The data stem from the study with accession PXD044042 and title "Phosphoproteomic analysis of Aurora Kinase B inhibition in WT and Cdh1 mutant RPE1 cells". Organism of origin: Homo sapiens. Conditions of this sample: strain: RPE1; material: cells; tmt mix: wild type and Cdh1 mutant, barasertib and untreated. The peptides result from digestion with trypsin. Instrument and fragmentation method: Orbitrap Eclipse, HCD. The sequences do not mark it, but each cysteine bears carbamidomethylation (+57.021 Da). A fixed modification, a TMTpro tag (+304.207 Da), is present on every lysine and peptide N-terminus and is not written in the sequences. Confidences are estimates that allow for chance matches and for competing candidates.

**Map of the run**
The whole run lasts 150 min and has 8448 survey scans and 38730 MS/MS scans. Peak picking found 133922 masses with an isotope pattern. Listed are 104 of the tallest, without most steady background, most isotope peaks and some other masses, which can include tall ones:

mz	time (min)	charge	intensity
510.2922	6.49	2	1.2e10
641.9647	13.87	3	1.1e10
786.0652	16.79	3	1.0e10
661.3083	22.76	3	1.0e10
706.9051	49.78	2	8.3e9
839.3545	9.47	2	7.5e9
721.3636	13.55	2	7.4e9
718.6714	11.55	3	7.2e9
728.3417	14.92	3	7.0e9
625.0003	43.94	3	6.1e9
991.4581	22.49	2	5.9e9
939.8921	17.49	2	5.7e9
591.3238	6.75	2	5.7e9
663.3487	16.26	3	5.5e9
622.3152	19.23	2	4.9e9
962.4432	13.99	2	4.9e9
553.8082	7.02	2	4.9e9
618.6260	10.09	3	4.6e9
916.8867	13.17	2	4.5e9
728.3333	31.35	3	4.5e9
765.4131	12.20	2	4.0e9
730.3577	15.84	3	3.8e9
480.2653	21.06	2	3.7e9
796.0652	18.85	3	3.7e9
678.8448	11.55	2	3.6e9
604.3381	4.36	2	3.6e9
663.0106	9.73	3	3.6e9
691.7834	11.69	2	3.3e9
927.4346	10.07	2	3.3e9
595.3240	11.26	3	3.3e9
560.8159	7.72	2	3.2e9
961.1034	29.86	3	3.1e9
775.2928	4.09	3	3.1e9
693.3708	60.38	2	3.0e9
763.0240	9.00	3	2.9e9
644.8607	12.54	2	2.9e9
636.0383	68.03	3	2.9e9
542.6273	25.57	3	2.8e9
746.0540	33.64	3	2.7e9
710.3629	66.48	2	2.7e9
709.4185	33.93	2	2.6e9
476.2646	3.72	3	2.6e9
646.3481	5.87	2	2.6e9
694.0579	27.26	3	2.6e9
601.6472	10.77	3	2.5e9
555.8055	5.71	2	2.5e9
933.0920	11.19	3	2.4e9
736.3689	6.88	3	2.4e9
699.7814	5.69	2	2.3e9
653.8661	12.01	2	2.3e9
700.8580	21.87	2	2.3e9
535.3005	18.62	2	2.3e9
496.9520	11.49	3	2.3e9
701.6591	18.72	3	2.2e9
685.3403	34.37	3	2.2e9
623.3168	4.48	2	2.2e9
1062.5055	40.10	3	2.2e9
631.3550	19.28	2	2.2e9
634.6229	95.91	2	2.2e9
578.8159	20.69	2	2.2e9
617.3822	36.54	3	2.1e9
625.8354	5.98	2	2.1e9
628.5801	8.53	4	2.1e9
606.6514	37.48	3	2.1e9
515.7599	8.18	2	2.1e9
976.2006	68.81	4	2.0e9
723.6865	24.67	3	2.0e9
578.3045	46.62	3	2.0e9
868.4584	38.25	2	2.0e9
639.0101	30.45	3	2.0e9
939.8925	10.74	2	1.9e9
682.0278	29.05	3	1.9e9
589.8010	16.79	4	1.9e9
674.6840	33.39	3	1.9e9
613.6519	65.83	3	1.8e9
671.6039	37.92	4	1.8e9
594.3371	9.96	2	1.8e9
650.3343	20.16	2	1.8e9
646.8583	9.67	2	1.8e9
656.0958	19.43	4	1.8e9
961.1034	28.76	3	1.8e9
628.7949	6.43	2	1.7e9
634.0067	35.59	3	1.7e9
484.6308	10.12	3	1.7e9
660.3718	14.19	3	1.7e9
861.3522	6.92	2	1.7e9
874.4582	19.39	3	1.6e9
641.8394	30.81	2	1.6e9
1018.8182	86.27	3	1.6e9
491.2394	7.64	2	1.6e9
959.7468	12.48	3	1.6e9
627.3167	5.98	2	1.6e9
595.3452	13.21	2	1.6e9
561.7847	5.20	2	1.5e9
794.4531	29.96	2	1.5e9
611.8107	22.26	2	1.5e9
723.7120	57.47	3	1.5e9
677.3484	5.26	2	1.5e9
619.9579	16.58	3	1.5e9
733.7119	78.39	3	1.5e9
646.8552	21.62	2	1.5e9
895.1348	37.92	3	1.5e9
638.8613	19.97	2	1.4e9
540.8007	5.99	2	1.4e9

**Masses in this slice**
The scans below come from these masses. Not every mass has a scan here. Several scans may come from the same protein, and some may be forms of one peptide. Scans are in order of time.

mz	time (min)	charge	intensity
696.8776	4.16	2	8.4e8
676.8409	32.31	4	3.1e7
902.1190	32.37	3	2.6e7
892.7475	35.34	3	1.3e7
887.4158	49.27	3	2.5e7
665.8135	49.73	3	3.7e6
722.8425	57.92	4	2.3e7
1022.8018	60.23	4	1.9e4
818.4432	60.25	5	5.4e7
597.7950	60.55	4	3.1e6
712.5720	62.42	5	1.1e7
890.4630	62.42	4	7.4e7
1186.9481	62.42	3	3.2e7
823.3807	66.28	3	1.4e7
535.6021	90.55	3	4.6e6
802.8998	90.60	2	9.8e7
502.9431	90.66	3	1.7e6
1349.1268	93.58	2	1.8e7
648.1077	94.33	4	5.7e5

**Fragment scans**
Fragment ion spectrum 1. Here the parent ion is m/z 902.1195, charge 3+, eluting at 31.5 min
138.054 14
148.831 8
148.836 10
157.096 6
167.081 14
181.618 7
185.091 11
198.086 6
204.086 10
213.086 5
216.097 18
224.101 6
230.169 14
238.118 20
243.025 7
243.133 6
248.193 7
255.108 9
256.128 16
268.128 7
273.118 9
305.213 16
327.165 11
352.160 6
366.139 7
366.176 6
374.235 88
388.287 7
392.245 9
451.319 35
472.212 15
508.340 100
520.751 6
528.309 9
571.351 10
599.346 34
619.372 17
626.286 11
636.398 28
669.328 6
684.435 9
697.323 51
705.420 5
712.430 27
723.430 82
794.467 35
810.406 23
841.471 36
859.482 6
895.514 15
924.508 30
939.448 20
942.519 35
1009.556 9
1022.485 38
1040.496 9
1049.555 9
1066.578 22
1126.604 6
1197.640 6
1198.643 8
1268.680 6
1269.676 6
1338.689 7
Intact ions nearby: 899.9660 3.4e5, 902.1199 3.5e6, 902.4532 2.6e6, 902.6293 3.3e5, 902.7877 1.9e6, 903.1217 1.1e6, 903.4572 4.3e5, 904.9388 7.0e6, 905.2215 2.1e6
Candidates, best first:
1) S[Phospho]PGALETPSAAGSQGNTASQGK - 99%
From: PALM2-AKAP2 fusion protein (PALM2AKAP2, Q9Y2D5)
What each peak is: 451.319: y1 | 508.340: y2 | 636.398: y3 | 723.430: y4 | 794.467: y5 | 895.514: y6 | 1009.556: y7 | 1066.578: y8 | 1338.689: y11 | 472.212: b1 | 626.286: b3 | 697.323: b4 | 810.406: b5 | 939.448: b6 | 1040.496: b7 | 619.372: y3-NH3 | 705.420: y4-H2O | 1049.555: y8-NH3 | 528.309: b3-H3PO4 | 599.346: b4-H3PO4 | 712.430: b5-H3PO4 | 841.471: b6-H3PO4 | 942.519: b7-H3PO4 | 1022.485: b7-H2O | 1126.604: b9-H3PO4 | 1197.640: b10-H3PO4 | 1268.680: b11-H3PO4 | 669.328: a4 | 157.096: int PS-CO | 167.081: int PS-H2O | 185.091: int PS | 198.086: int SQ-H2O | 216.097: int SQ | 238.118: int PSA-H2O | 243.133: int LE | 255.108: int GSQ-H2O | 256.128: int PSA | 273.118: int GSQ | 327.165: int PSAA | 305.213: cleaved tag | 1198.643: b10-H3PO4 M+1 | 1269.676: b11-H3PO4 M+1

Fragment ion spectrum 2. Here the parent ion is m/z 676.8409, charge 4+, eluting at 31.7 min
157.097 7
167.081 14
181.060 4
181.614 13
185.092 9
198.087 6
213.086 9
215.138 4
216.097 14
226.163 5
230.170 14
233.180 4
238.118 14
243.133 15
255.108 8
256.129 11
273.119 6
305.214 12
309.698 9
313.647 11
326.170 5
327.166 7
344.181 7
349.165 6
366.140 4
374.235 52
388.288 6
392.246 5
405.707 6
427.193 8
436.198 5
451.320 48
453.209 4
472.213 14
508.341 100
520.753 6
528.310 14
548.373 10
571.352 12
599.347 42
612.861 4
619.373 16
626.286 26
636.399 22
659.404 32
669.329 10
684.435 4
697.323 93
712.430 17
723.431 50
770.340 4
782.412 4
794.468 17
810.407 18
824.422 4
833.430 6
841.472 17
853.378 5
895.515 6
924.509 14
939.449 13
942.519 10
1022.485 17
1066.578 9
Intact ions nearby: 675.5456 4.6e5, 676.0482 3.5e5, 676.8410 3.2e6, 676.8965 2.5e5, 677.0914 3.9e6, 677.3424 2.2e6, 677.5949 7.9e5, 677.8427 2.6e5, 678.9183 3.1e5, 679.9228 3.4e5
The same neutral mass as scan 1, in a different charge state and at about the same time. Recurring here: scan 1's b6, y1, y2, y3, y4, y5, y6 and y8.
Candidates, best first:
1) S[Phospho]PGALETPSAAGSQGNTASQGK - 99%
From: PALM2-AKAP2 fusion protein (PALM2AKAP2, Q9Y2D5)
What each peak is: 451.320: y1 | 226.163: y1++ | 508.341: y2 | 636.399: y3 | 723.431: y4 | 794.468: y5 | 895.515: y6 | 1066.578: y8 | 472.213: b1 | 626.286: b3 | 697.323: b4 | 810.407: b5 | 939.449: b6 | 619.373: y3-NH3 | 824.422: y15-NH3++ | 528.310: b3-H3PO4 | 599.347: b4-H3PO4 | 712.430: b5-H3PO4 | 841.472: b6-H3PO4 | 942.519: b7-H3PO4 | 1022.485: b7-H2O | 669.329: a4 | 782.412: a5 | 157.097: int PS-CO | 167.081: int PS-H2O | 185.092: int PS | 198.087: int SQ-H2O | 215.138: int LE-CO | 216.097: int SQ | 238.118: int PSA-H2O | 243.133: int LE | 255.108: int GSQ-H2O | 256.129: int PSA | 273.119: int GSQ | 326.170: int LET-H2O | 327.166: int PSAA | 344.181: int LET | 305.214: cleaved tag

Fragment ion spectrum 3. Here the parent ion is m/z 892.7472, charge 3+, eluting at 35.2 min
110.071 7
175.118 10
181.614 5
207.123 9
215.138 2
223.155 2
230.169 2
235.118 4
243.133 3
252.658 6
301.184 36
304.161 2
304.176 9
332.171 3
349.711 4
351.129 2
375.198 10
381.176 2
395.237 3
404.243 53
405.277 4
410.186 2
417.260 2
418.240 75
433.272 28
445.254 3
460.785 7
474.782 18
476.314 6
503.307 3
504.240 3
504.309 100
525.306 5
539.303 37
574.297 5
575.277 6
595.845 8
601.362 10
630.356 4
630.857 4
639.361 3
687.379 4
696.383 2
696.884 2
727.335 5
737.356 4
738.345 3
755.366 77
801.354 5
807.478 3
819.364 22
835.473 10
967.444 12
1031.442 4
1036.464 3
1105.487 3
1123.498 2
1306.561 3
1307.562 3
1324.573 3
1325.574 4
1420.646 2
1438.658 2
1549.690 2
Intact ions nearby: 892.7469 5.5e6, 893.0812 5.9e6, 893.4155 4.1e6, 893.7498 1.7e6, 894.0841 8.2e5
Candidates, best first:
1) QAPPHIELSNSS[Phospho]PDPM[Oxidation]AEAER - 70%
2) QAPPHIELSNS[Phospho]SPDPM[Oxidation]AEAER - 15%
3) QAPPHIELS[Phospho]NSSPDPM[Oxidation]AEAER - 10%
Too few site-determining ions to place the modification firmly.
From: PALM2-AKAP2 fusion protein (PALM2AKAP2, Q9Y2D5)
What each peak is (top candidate): 175.118: y1 | 304.161: y2 | 375.198: y3 | 504.240: y4 | 575.277: y5 | 819.364: y7 | 410.186: y7++ | 1031.442: y9 | 433.272: b1 | 504.309: b2 | 601.362: b3 | 835.473: b5 | 418.240: b5++ | 474.782: b6++ | 539.303: b7++ | 595.845: b8++ | 639.361: b9++ | 696.383: b10++ | 755.366: y7-CH4SO | 801.354: y7-H2O | 967.444: y9-CH4SO | 630.356: b9-H2O++ | 687.379: b10-H2O++ | 405.277: a1 | 476.314: a2 | 807.478: a5 | 207.123: int PH-CO | 215.138: int IE-CO | 235.118: int PH | 243.133: int IE | 332.171: int PPH | 445.254: int PPHI | 574.297: int PPHIE | 110.071: imm. H | 630.857: b9-H2O++ M+1 | 696.884: b10++ M+1

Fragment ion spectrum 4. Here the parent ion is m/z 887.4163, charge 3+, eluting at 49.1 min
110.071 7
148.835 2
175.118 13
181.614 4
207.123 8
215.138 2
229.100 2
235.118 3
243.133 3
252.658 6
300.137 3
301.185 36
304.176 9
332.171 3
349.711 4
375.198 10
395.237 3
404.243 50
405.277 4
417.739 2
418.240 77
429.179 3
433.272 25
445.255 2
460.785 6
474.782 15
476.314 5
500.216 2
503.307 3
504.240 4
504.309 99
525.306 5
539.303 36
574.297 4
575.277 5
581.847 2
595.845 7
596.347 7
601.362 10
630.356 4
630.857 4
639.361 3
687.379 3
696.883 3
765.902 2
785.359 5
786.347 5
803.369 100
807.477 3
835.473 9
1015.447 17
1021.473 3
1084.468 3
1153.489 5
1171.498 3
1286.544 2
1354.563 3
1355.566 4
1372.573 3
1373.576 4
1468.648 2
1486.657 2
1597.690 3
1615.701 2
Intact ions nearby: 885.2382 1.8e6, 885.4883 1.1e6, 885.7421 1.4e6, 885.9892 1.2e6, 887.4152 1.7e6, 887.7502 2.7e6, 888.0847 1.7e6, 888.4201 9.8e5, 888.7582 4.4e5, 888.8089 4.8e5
Candidates, best first:
1) QAPPHIELSNSS[Phospho]PDPMAEAER - 60%
2) QAPPHIELS[Phospho]NSSPDPMAEAER - 30%
3) QAPPHIELSNS[Phospho]SPDPMAEAER - 5%
Too few site-determining ions to place the modification firmly.
From: PALM2-AKAP2 fusion protein (PALM2AKAP2, Q9Y2D5)
What each peak is (top candidate): 175.118: y1 | 375.198: y3 | 504.240: y4 | 575.277: y5 | 803.369: y7 | 1015.447: y9 | 433.272: b1 | 504.309: b2 | 601.362: b3 | 835.473: b5 | 418.240: b5++ | 474.782: b6++ | 539.303: b7++ | 595.845: b8++ | 639.361: b9++ | 785.359: y7-H2O | 786.347: y7-NH3 | 1084.468: y10-H3PO4 | 1171.498: y11-H3PO4 | 1372.573: y13-H3PO4 | 630.356: b9-H2O++ | 687.379: b10-H2O++ | 405.277: a1 | 476.314: a2 | 807.477: a5 | 207.123: int PH-CO | 215.138: int IE-CO | 229.100: int PM | 235.118: int PH | 243.133: int IE | 300.137: int PMA | 332.171: int PPH | 429.179: int PMAE | 445.255: int PPHI | 500.216: int PMAEA | 574.297: int PPHIE | 110.071: imm. H | 596.347: b8++ M+1 | 630.857: b9-H2O++ M+1 | 1373.576: y13-H3PO4 M+1

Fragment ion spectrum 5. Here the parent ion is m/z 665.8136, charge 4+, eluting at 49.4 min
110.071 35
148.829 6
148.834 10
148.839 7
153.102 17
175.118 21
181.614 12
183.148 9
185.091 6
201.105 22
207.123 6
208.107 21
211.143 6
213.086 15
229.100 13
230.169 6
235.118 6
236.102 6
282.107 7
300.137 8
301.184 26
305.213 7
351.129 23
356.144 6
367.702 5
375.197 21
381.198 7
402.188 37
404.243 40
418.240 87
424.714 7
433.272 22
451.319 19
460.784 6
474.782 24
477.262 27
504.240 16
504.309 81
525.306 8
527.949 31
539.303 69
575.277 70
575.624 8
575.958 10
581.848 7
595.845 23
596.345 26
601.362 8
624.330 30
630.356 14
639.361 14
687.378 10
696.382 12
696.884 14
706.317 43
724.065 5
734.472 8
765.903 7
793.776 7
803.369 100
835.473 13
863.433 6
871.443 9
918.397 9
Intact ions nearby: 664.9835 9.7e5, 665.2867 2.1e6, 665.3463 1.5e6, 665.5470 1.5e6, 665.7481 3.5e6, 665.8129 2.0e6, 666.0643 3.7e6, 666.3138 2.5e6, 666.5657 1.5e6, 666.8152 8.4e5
Candidates, best first:
1) QAPPHIELSNSS[Phospho]PDPMAEAER - 65%
2) QAPPHIELSNS[Phospho]SPDPMAEAER - 15%
3) QAPPHIELS[Phospho]NSSPDPMAEAER - 15%
Too few site-determining ions to place the modification firmly.
From: PALM2-AKAP2 fusion protein (PALM2AKAP2, Q9Y2D5)
What each peak is (top candidate): 175.118: y1 | 375.197: y3 | 504.240: y4 | 575.277: y5 | 706.317: y6 | 803.369: y7 | 402.188: y7++ | 918.397: y8 | 433.272: b1 | 504.309: b2 | 601.362: b3 | 835.473: b5 | 418.240: b5++ | 474.782: b6++ | 539.303: b7++ | 595.845: b8++ | 639.361: b9++ | 696.382: b10++ | 630.356: b9-H2O++ | 687.378: b10-H2O++ | 185.091: int PD-CO | 201.105: int PM-CO | 207.123: int PH-CO | 213.086: int PD | 229.100: int PM | 235.118: int PH | 300.137: int PMA | 110.071: imm. H | 305.213: cleaved tag | 596.345: b8++ M+1 | 696.884: b10++ M+1

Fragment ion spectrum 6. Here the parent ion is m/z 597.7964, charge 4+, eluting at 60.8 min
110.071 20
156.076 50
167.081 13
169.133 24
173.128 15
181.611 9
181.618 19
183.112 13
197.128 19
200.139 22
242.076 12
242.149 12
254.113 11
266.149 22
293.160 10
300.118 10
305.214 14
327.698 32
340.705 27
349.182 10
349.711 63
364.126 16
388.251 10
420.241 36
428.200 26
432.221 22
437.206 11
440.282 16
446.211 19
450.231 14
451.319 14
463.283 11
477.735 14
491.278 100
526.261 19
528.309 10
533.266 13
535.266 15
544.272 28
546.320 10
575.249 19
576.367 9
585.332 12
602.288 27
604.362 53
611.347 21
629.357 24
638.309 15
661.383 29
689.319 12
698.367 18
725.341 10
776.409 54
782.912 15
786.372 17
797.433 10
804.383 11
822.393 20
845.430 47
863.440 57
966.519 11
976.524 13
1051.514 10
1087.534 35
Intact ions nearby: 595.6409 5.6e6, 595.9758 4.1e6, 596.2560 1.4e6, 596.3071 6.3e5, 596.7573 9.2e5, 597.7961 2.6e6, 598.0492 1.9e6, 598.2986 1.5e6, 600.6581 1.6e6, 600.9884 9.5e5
Candidates, best first:
1) DALGDSLQVPVS[Phospho]PSSTTSSR - 99%
From: PALM2-AKAP2 fusion protein (PALM2AKAP2, Q9Y2D5)
What each peak is: 349.182: y3 | 450.231: y4 | 638.309: y6 | 725.341: y7 | 822.393: y8 | 420.241: b1 | 491.278: b2 | 604.362: b3 | 661.383: b4 | 776.409: b5 | 863.440: b6 | 976.524: b7 | 432.221: y4-H2O | 533.266: y5-H2O | 804.383: y8-H2O | 446.211: y9-H3PO4++ | 1087.534: y11-H3PO4 | 544.272: y11-H3PO4++ | 845.430: b6-H2O | 463.283: a2 | 576.367: a3 | 169.133: int VP-CO | 197.128: int VP | 242.149: int LQ | 364.126: int PVS[Phospho] | 305.214: cleaved tag

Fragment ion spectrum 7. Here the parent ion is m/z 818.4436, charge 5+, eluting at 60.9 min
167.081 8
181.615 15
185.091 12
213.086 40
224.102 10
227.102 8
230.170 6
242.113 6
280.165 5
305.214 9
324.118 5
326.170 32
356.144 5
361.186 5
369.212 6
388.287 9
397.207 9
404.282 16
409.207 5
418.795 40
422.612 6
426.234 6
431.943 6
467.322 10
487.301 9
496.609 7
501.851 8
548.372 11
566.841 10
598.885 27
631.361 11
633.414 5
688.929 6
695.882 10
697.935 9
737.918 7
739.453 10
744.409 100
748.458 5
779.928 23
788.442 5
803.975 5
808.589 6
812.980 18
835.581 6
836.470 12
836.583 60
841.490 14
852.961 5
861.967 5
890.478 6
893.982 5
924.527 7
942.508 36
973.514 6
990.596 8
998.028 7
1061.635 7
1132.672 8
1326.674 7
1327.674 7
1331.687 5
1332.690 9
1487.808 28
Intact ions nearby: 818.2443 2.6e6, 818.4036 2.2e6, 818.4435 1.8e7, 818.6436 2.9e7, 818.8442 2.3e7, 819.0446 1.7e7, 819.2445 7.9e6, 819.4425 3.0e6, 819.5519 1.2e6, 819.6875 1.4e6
Candidates, best first:
1) VKPPPS[Phospho]PTTEGPSLQPDLAPEEAAGTQRPK - 98%
From: PALM2-AKAP2 fusion protein (PALM2AKAP2, Q9Y2D5)
What each peak is: 548.372: y2 | 990.596: y6 | 1061.635: y7 | 1132.672: y8 | 566.841: y8++ | 631.361: y9++ | 695.882: y10++ | 1487.808: y11 | 744.409: y11++ | 496.609: y11+++ | 779.928: y12++ | 836.470: y13++ | 893.982: y14++ | 942.508: y15++ | 404.282: b1 | 836.583: b2 | 418.795: b2++ | 467.322: b3++ | 861.967: b10++ | 890.478: b11++ | 998.028: y16-NH3++ | 598.885: b6-H3PO4++ | 697.935: b8-H3PO4++ | 737.918: b8-H2O++ | 748.458: b9-H3PO4++ | 788.442: b9-H2O++ | 812.980: b10-H3PO4++ | 852.961: b10-H2O++ | 841.490: b11-H3PO4++ | 973.514: b13-H2O++ | 808.589: a2 | 167.081: int PS-H2O | 185.091: int PS | 213.086: int PD | 224.102: int GPS-H2O | 227.102: int PE | 242.113: int GPS | 326.170: int PDL | 356.144: int PEE | 397.207: int PDLA | 426.234: int PSLQ | 305.214: cleaved tag

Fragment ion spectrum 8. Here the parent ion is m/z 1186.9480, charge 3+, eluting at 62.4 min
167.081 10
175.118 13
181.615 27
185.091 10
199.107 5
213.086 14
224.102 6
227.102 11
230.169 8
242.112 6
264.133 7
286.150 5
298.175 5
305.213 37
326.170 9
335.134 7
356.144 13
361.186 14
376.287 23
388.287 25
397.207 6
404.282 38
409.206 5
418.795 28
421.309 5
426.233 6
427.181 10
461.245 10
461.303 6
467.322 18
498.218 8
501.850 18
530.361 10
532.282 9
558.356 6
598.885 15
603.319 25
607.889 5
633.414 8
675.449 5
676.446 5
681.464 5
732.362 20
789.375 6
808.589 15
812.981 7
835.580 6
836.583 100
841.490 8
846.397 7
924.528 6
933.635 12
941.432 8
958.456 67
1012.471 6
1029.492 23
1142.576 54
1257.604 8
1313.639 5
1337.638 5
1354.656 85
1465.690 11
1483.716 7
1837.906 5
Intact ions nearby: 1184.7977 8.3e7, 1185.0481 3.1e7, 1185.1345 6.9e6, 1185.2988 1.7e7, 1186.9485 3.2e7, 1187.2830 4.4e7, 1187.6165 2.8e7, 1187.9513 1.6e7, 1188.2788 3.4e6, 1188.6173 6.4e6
Relative to scan 7, this peptide measures about 529.36 Da lighter. The peaks in common include that scan's b1, b2, b2++ and b3++. Shifted by that mass: scan 7's y6 to 461.245 (y4 here), y7 to 532.282 (y5 here), y8 to 603.319 (y6 here), y11 to 958.456 (y9 here).
Candidates, best first:
1) VKPPPS[Phospho]PTTEGPSLQPDLAPEEAAGTQR - 90%
From: PALM2-AKAP2 fusion protein (PALM2AKAP2, Q9Y2D5)
What each peak is: 175.118: y1 | 461.245: y4 | 532.282: y5 | 603.319: y6 | 732.362: y7 | 958.456: y9 | 1029.492: y10 | 1142.576: y11 | 1257.604: y12 | 1354.656: y13 | 404.282: b1 | 836.583: b2 | 418.795: b2++ | 933.635: b3 | 467.322: b3++ | 286.150: y2-NH3 | 941.432: y9-NH3 | 1012.471: y10-NH3 | 1337.638: y13-NH3 | 1465.690: y14-NH3 | 598.885: b6-H3PO4++ | 812.981: b10-H3PO4++ | 841.490: b11-H3PO4++ | 376.287: a1 | 808.589: a2 | 167.081: int PS-H2O | 185.091: int PS | 199.107: int PT | 213.086: int PD | 224.102: int GPS-H2O | 227.102: int PE | 242.112: int GPS | 298.175: int PSL | 326.170: int PDL | 356.144: int PEE | 397.207: int PDLA | 426.233: int PSLQ | 427.181: int APEE | 498.218: int PEEAA | 530.361: int KP | 305.213: cleaved tag

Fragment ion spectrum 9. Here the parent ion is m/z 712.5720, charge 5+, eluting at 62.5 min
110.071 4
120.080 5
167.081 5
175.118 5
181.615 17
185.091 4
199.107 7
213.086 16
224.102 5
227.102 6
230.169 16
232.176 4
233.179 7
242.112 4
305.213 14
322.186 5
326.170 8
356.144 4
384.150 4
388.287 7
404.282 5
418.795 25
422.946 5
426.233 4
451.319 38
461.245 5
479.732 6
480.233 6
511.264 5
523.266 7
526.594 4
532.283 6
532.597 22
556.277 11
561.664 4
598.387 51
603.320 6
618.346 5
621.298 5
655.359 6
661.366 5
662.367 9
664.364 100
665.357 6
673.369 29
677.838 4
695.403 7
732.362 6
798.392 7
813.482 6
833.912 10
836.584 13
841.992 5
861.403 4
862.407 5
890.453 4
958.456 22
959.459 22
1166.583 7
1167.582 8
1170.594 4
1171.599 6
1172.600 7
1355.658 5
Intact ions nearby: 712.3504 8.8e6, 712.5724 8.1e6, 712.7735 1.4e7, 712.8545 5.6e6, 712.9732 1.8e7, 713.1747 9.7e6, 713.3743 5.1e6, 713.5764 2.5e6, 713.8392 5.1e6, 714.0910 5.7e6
The same neutral mass as scan 8, in a different charge state and at about the same time. Recurring here: scan 8's b2, b2++, y1, y4, y5, y6, y7 and y9.
Candidates, best first:
1) VKPPPS[Phospho]PTTEGPSLQPDLAPEEAAGTQR - 65%
2) VKPPPSPTT[Phospho]EGPSLQPDLAPEEAAGTQR - 10%
3) VKPPPSPT[Phospho]TEGPSLQPDLAPEEAAGTQR - 5%
4) VKPPPSPTTEGPS[Phospho]LQPDLAPEEAAGTQR - 5%
Too few site-determining ions to place the modification firmly.
From: PALM2-AKAP2 fusion protein (PALM2AKAP2, Q9Y2D5)
What each peak is (top candidate): 175.118: y1 | 461.245: y4 | 532.283: y5 | 603.320: y6 | 732.362: y7 | 861.403: y8 | 958.456: y9 | 479.732: y9++ | 677.838: y13++ | 890.453: y17++ | 404.282: b1 | 836.584: b2 | 418.795: b2++ | 305.213: cleaved tag | 480.233: y9++ M+1 | 959.459: y9 M+1

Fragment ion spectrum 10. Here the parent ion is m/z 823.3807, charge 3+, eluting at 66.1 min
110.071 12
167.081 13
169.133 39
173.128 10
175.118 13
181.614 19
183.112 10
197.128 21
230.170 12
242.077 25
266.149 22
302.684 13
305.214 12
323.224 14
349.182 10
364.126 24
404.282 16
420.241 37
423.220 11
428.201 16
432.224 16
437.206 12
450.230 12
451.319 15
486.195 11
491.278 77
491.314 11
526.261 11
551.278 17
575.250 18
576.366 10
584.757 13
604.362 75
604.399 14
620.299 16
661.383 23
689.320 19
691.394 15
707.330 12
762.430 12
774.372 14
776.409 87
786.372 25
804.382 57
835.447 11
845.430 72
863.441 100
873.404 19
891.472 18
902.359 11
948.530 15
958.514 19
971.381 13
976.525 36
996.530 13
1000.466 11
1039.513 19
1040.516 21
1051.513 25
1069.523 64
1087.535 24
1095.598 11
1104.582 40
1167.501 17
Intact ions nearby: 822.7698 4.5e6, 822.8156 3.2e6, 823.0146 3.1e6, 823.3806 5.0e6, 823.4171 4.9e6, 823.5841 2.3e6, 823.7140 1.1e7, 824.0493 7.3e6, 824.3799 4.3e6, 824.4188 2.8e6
Against scan 6, the neutral mass is about 79.96 Da heavier. Shared peaks include that scan's b2, b3, b4, b5, b6, b7, y3 and y4. Shifted by that mass: scan 6's y8 to 902.359.
Candidates, best first:
1) DALGDSLQVPVS[Phospho]PSS[Phospho]TTSSR - 85%
2) DALGDSLQVPVS[Phospho]PS[Phospho]STTSSR - 10%
Too few site-determining ions to place the modification firmly.
From: PALM2-AKAP2 fusion protein (PALM2AKAP2, Q9Y2D5)
What each peak is (top candidate): 175.118: y1 | 349.182: y3 | 450.230: y4 | 551.278: y5 | 902.359: y8 | 420.241: b1 | 491.278: b2 | 604.362: b3 | 661.383: b4 | 776.409: b5 | 863.441: b6 | 976.525: b7 | 1104.582: b8 | 432.224: y4-H2O | 620.299: y6-H3PO4 | 707.330: y7-H3PO4 | 804.382: y8-H3PO4 | 971.381: y9-H3PO4 | 486.195: y9-H3PO4++ | 1167.501: y11-H3PO4 | 845.430: b6-H2O | 958.514: b7-H2O | 576.366: a3 | 835.447: a6 | 948.530: a7 | 169.133: int VP-CO | 197.128: int VP | 364.126: int PVS[Phospho] | 305.214: cleaved tag

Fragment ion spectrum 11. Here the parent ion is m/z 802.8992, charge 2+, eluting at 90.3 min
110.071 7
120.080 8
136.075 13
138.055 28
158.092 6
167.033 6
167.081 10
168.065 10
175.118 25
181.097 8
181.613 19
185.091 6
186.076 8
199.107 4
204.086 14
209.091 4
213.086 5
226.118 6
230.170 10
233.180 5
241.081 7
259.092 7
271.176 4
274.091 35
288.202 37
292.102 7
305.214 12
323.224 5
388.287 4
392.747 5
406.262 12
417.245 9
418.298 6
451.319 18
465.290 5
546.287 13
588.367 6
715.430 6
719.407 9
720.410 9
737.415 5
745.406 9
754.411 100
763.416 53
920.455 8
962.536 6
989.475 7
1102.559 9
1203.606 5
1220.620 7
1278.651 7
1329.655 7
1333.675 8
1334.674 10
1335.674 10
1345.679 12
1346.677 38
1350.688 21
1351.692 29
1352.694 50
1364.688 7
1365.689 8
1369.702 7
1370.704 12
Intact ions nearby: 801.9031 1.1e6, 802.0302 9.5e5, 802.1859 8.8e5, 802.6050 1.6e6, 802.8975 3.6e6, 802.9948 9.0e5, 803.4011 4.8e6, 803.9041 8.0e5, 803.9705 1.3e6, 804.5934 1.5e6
Candidates, best first:
1) TLS[Phospho]MIEEEIR - 90%
From: PALM2-AKAP2 fusion protein (PALM2AKAP2, Q9Y2D5)
What each peak is: 175.118: y1 | 288.202: y2 | 417.245: y3 | 546.287: y4 | 406.262: b1 | 158.092: y1-NH3 | 271.176: y2-NH3 | 588.367: b3-H3PO4 | 719.407: b4-H3PO4 | 305.214: cleaved tag

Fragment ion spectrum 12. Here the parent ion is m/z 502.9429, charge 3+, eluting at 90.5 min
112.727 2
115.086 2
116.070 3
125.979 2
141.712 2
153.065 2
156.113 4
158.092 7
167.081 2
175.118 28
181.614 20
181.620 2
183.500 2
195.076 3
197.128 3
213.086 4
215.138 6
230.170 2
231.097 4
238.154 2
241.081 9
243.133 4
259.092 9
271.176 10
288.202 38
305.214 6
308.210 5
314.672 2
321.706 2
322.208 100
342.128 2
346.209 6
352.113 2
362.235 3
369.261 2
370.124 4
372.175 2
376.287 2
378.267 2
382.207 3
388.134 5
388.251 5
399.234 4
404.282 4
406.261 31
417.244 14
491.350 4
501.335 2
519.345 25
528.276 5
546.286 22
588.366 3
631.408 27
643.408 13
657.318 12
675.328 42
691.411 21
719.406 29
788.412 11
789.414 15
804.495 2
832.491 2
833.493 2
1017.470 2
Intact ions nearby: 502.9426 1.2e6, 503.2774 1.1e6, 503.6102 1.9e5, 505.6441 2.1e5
Relative to scan 11, the neutral mass is about 97.98 Da lighter. Shared peaks include scan 11's b1, y1, y2, y3 and y4.
Candidates, best first:
1) TLS[Dehydrated]MIEEEIR - 90%
From: PALM2-AKAP2 fusion protein (PALM2AKAP2, Q9Y2D5)
What each peak is: 175.118: y1 | 288.202: y2 | 417.244: y3 | 546.286: y4 | 675.328: y5 | 788.412: y6 | 406.261: b1 | 519.345: b2 | 588.366: b3 | 719.406: b4 | 832.491: b5 | 158.092: y1-NH3 | 271.176: y2-NH3 | 399.234: y3-H2O | 528.276: y4-H2O | 657.318: y5-H2O | 501.335: b2-H2O | 378.267: a1 | 491.350: a2 | 691.411: a4 | 804.495: a5 | 215.138: int IE-CO | 231.097: int EE-CO | 241.081: int EE-H2O | 243.133: int IE | 259.092: int EE | 370.124: int EEE-H2O | 372.175: int IEE | 388.134: int EEE | 305.214: cleaved tag

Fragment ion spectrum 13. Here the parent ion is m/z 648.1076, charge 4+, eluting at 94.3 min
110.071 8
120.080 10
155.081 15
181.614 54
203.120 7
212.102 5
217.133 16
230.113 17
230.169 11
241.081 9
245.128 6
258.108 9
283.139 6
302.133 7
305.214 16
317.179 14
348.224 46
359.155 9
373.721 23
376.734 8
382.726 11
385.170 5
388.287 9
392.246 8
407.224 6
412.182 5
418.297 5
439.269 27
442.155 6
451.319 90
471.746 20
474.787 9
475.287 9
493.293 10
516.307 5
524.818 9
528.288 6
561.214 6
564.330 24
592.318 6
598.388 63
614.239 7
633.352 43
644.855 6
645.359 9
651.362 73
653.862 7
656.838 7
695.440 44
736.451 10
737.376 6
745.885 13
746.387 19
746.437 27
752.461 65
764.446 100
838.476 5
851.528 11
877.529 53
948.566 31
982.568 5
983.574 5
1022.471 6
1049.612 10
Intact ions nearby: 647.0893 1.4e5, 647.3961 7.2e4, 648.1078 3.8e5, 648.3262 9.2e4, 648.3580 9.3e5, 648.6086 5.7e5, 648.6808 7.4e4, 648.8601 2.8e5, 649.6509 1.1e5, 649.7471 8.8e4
Candidates, best first:
1) STASLLATQESDVMVGPFK - 99%
From: PALM2-AKAP2 fusion protein (PALM2AKAP2, Q9Y2D5)
What each peak is: 451.319: y1 | 598.388: y2 | 695.440: y3 | 348.224: y3++ | 752.461: y4 | 376.734: y4++ | 851.528: y5 | 982.568: y6 | 392.246: b1 | 493.293: b2 | 564.330: b3 | 651.362: b4 | 764.446: b5 | 877.529: b6 | 948.566: b7 | 1049.612: b8 | 475.287: b2-H2O | 633.352: b4-H2O | 746.437: b5-H2O | 736.451: a5 | 155.081: int GP | 212.102: int TQ-H2O | 217.133: int PF-CO | 230.113: int TQ | 245.128: int PF | 258.108: int QE | 302.133: int SDV | 359.155: int TQE | 120.080: imm. F | 305.214: cleaved tag | 983.574: y6 M+1

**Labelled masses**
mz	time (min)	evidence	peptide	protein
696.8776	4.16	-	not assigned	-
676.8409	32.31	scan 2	S[Phospho]PGALETPSAAGSQGNTASQGK	PALM2AKAP2
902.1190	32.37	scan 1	S[Phospho]PGALETPSAAGSQGNTASQGK	PALM2AKAP2
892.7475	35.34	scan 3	QAPPHIELSNSS[Phospho]PDPM[Oxidation]AEAER (site uncertain)	PALM2AKAP2
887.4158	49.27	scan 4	QAPPHIELSNSS[Phospho]PDPMAEAER (site uncertain)	PALM2AKAP2
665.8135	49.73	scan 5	QAPPHIELSNSS[Phospho]PDPMAEAER (site uncertain)	PALM2AKAP2
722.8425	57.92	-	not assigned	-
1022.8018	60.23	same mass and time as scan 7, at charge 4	VKPPPS[Phospho]PTTEGPSLQPDLAPEEAAGTQRPK	PALM2AKAP2
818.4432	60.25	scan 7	VKPPPS[Phospho]PTTEGPSLQPDLAPEEAAGTQRPK	PALM2AKAP2
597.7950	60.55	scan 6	DALGDSLQVPVS[Phospho]PSSTTSSR	PALM2AKAP2
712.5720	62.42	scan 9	VKPPPS[Phospho]PTTEGPSLQPDLAPEEAAGTQR (site uncertain)	PALM2AKAP2
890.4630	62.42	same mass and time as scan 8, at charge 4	VKPPPS[Phospho]PTTEGPSLQPDLAPEEAAGTQR	PALM2AKAP2
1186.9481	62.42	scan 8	VKPPPS[Phospho]PTTEGPSLQPDLAPEEAAGTQR	PALM2AKAP2
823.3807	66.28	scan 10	DALGDSLQVPVS[Phospho]PSS[Phospho]TTSSR (site uncertain)	PALM2AKAP2
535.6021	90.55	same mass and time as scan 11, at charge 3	TLS[Phospho]MIEEEIR	PALM2AKAP2
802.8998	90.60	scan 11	TLS[Phospho]MIEEEIR	PALM2AKAP2
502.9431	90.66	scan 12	TLS[Dehydrated]MIEEEIR	PALM2AKAP2
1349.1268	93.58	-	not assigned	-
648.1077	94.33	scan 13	STASLLATQESDVMVGPFK	PALM2AKAP2

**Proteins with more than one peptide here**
- Scans 1, 2, 3, 4, 5, 6, 7, 8, 9, 10, 11, 12 and 13: 7 peptides of PALM2-AKAP2 fusion protein (PALM2AKAP2, Q9Y2D5). These scans cover residues 341-361, 372-391, 624-645, 923-941, 949-958 and 1004-1033 of its 1103 residues.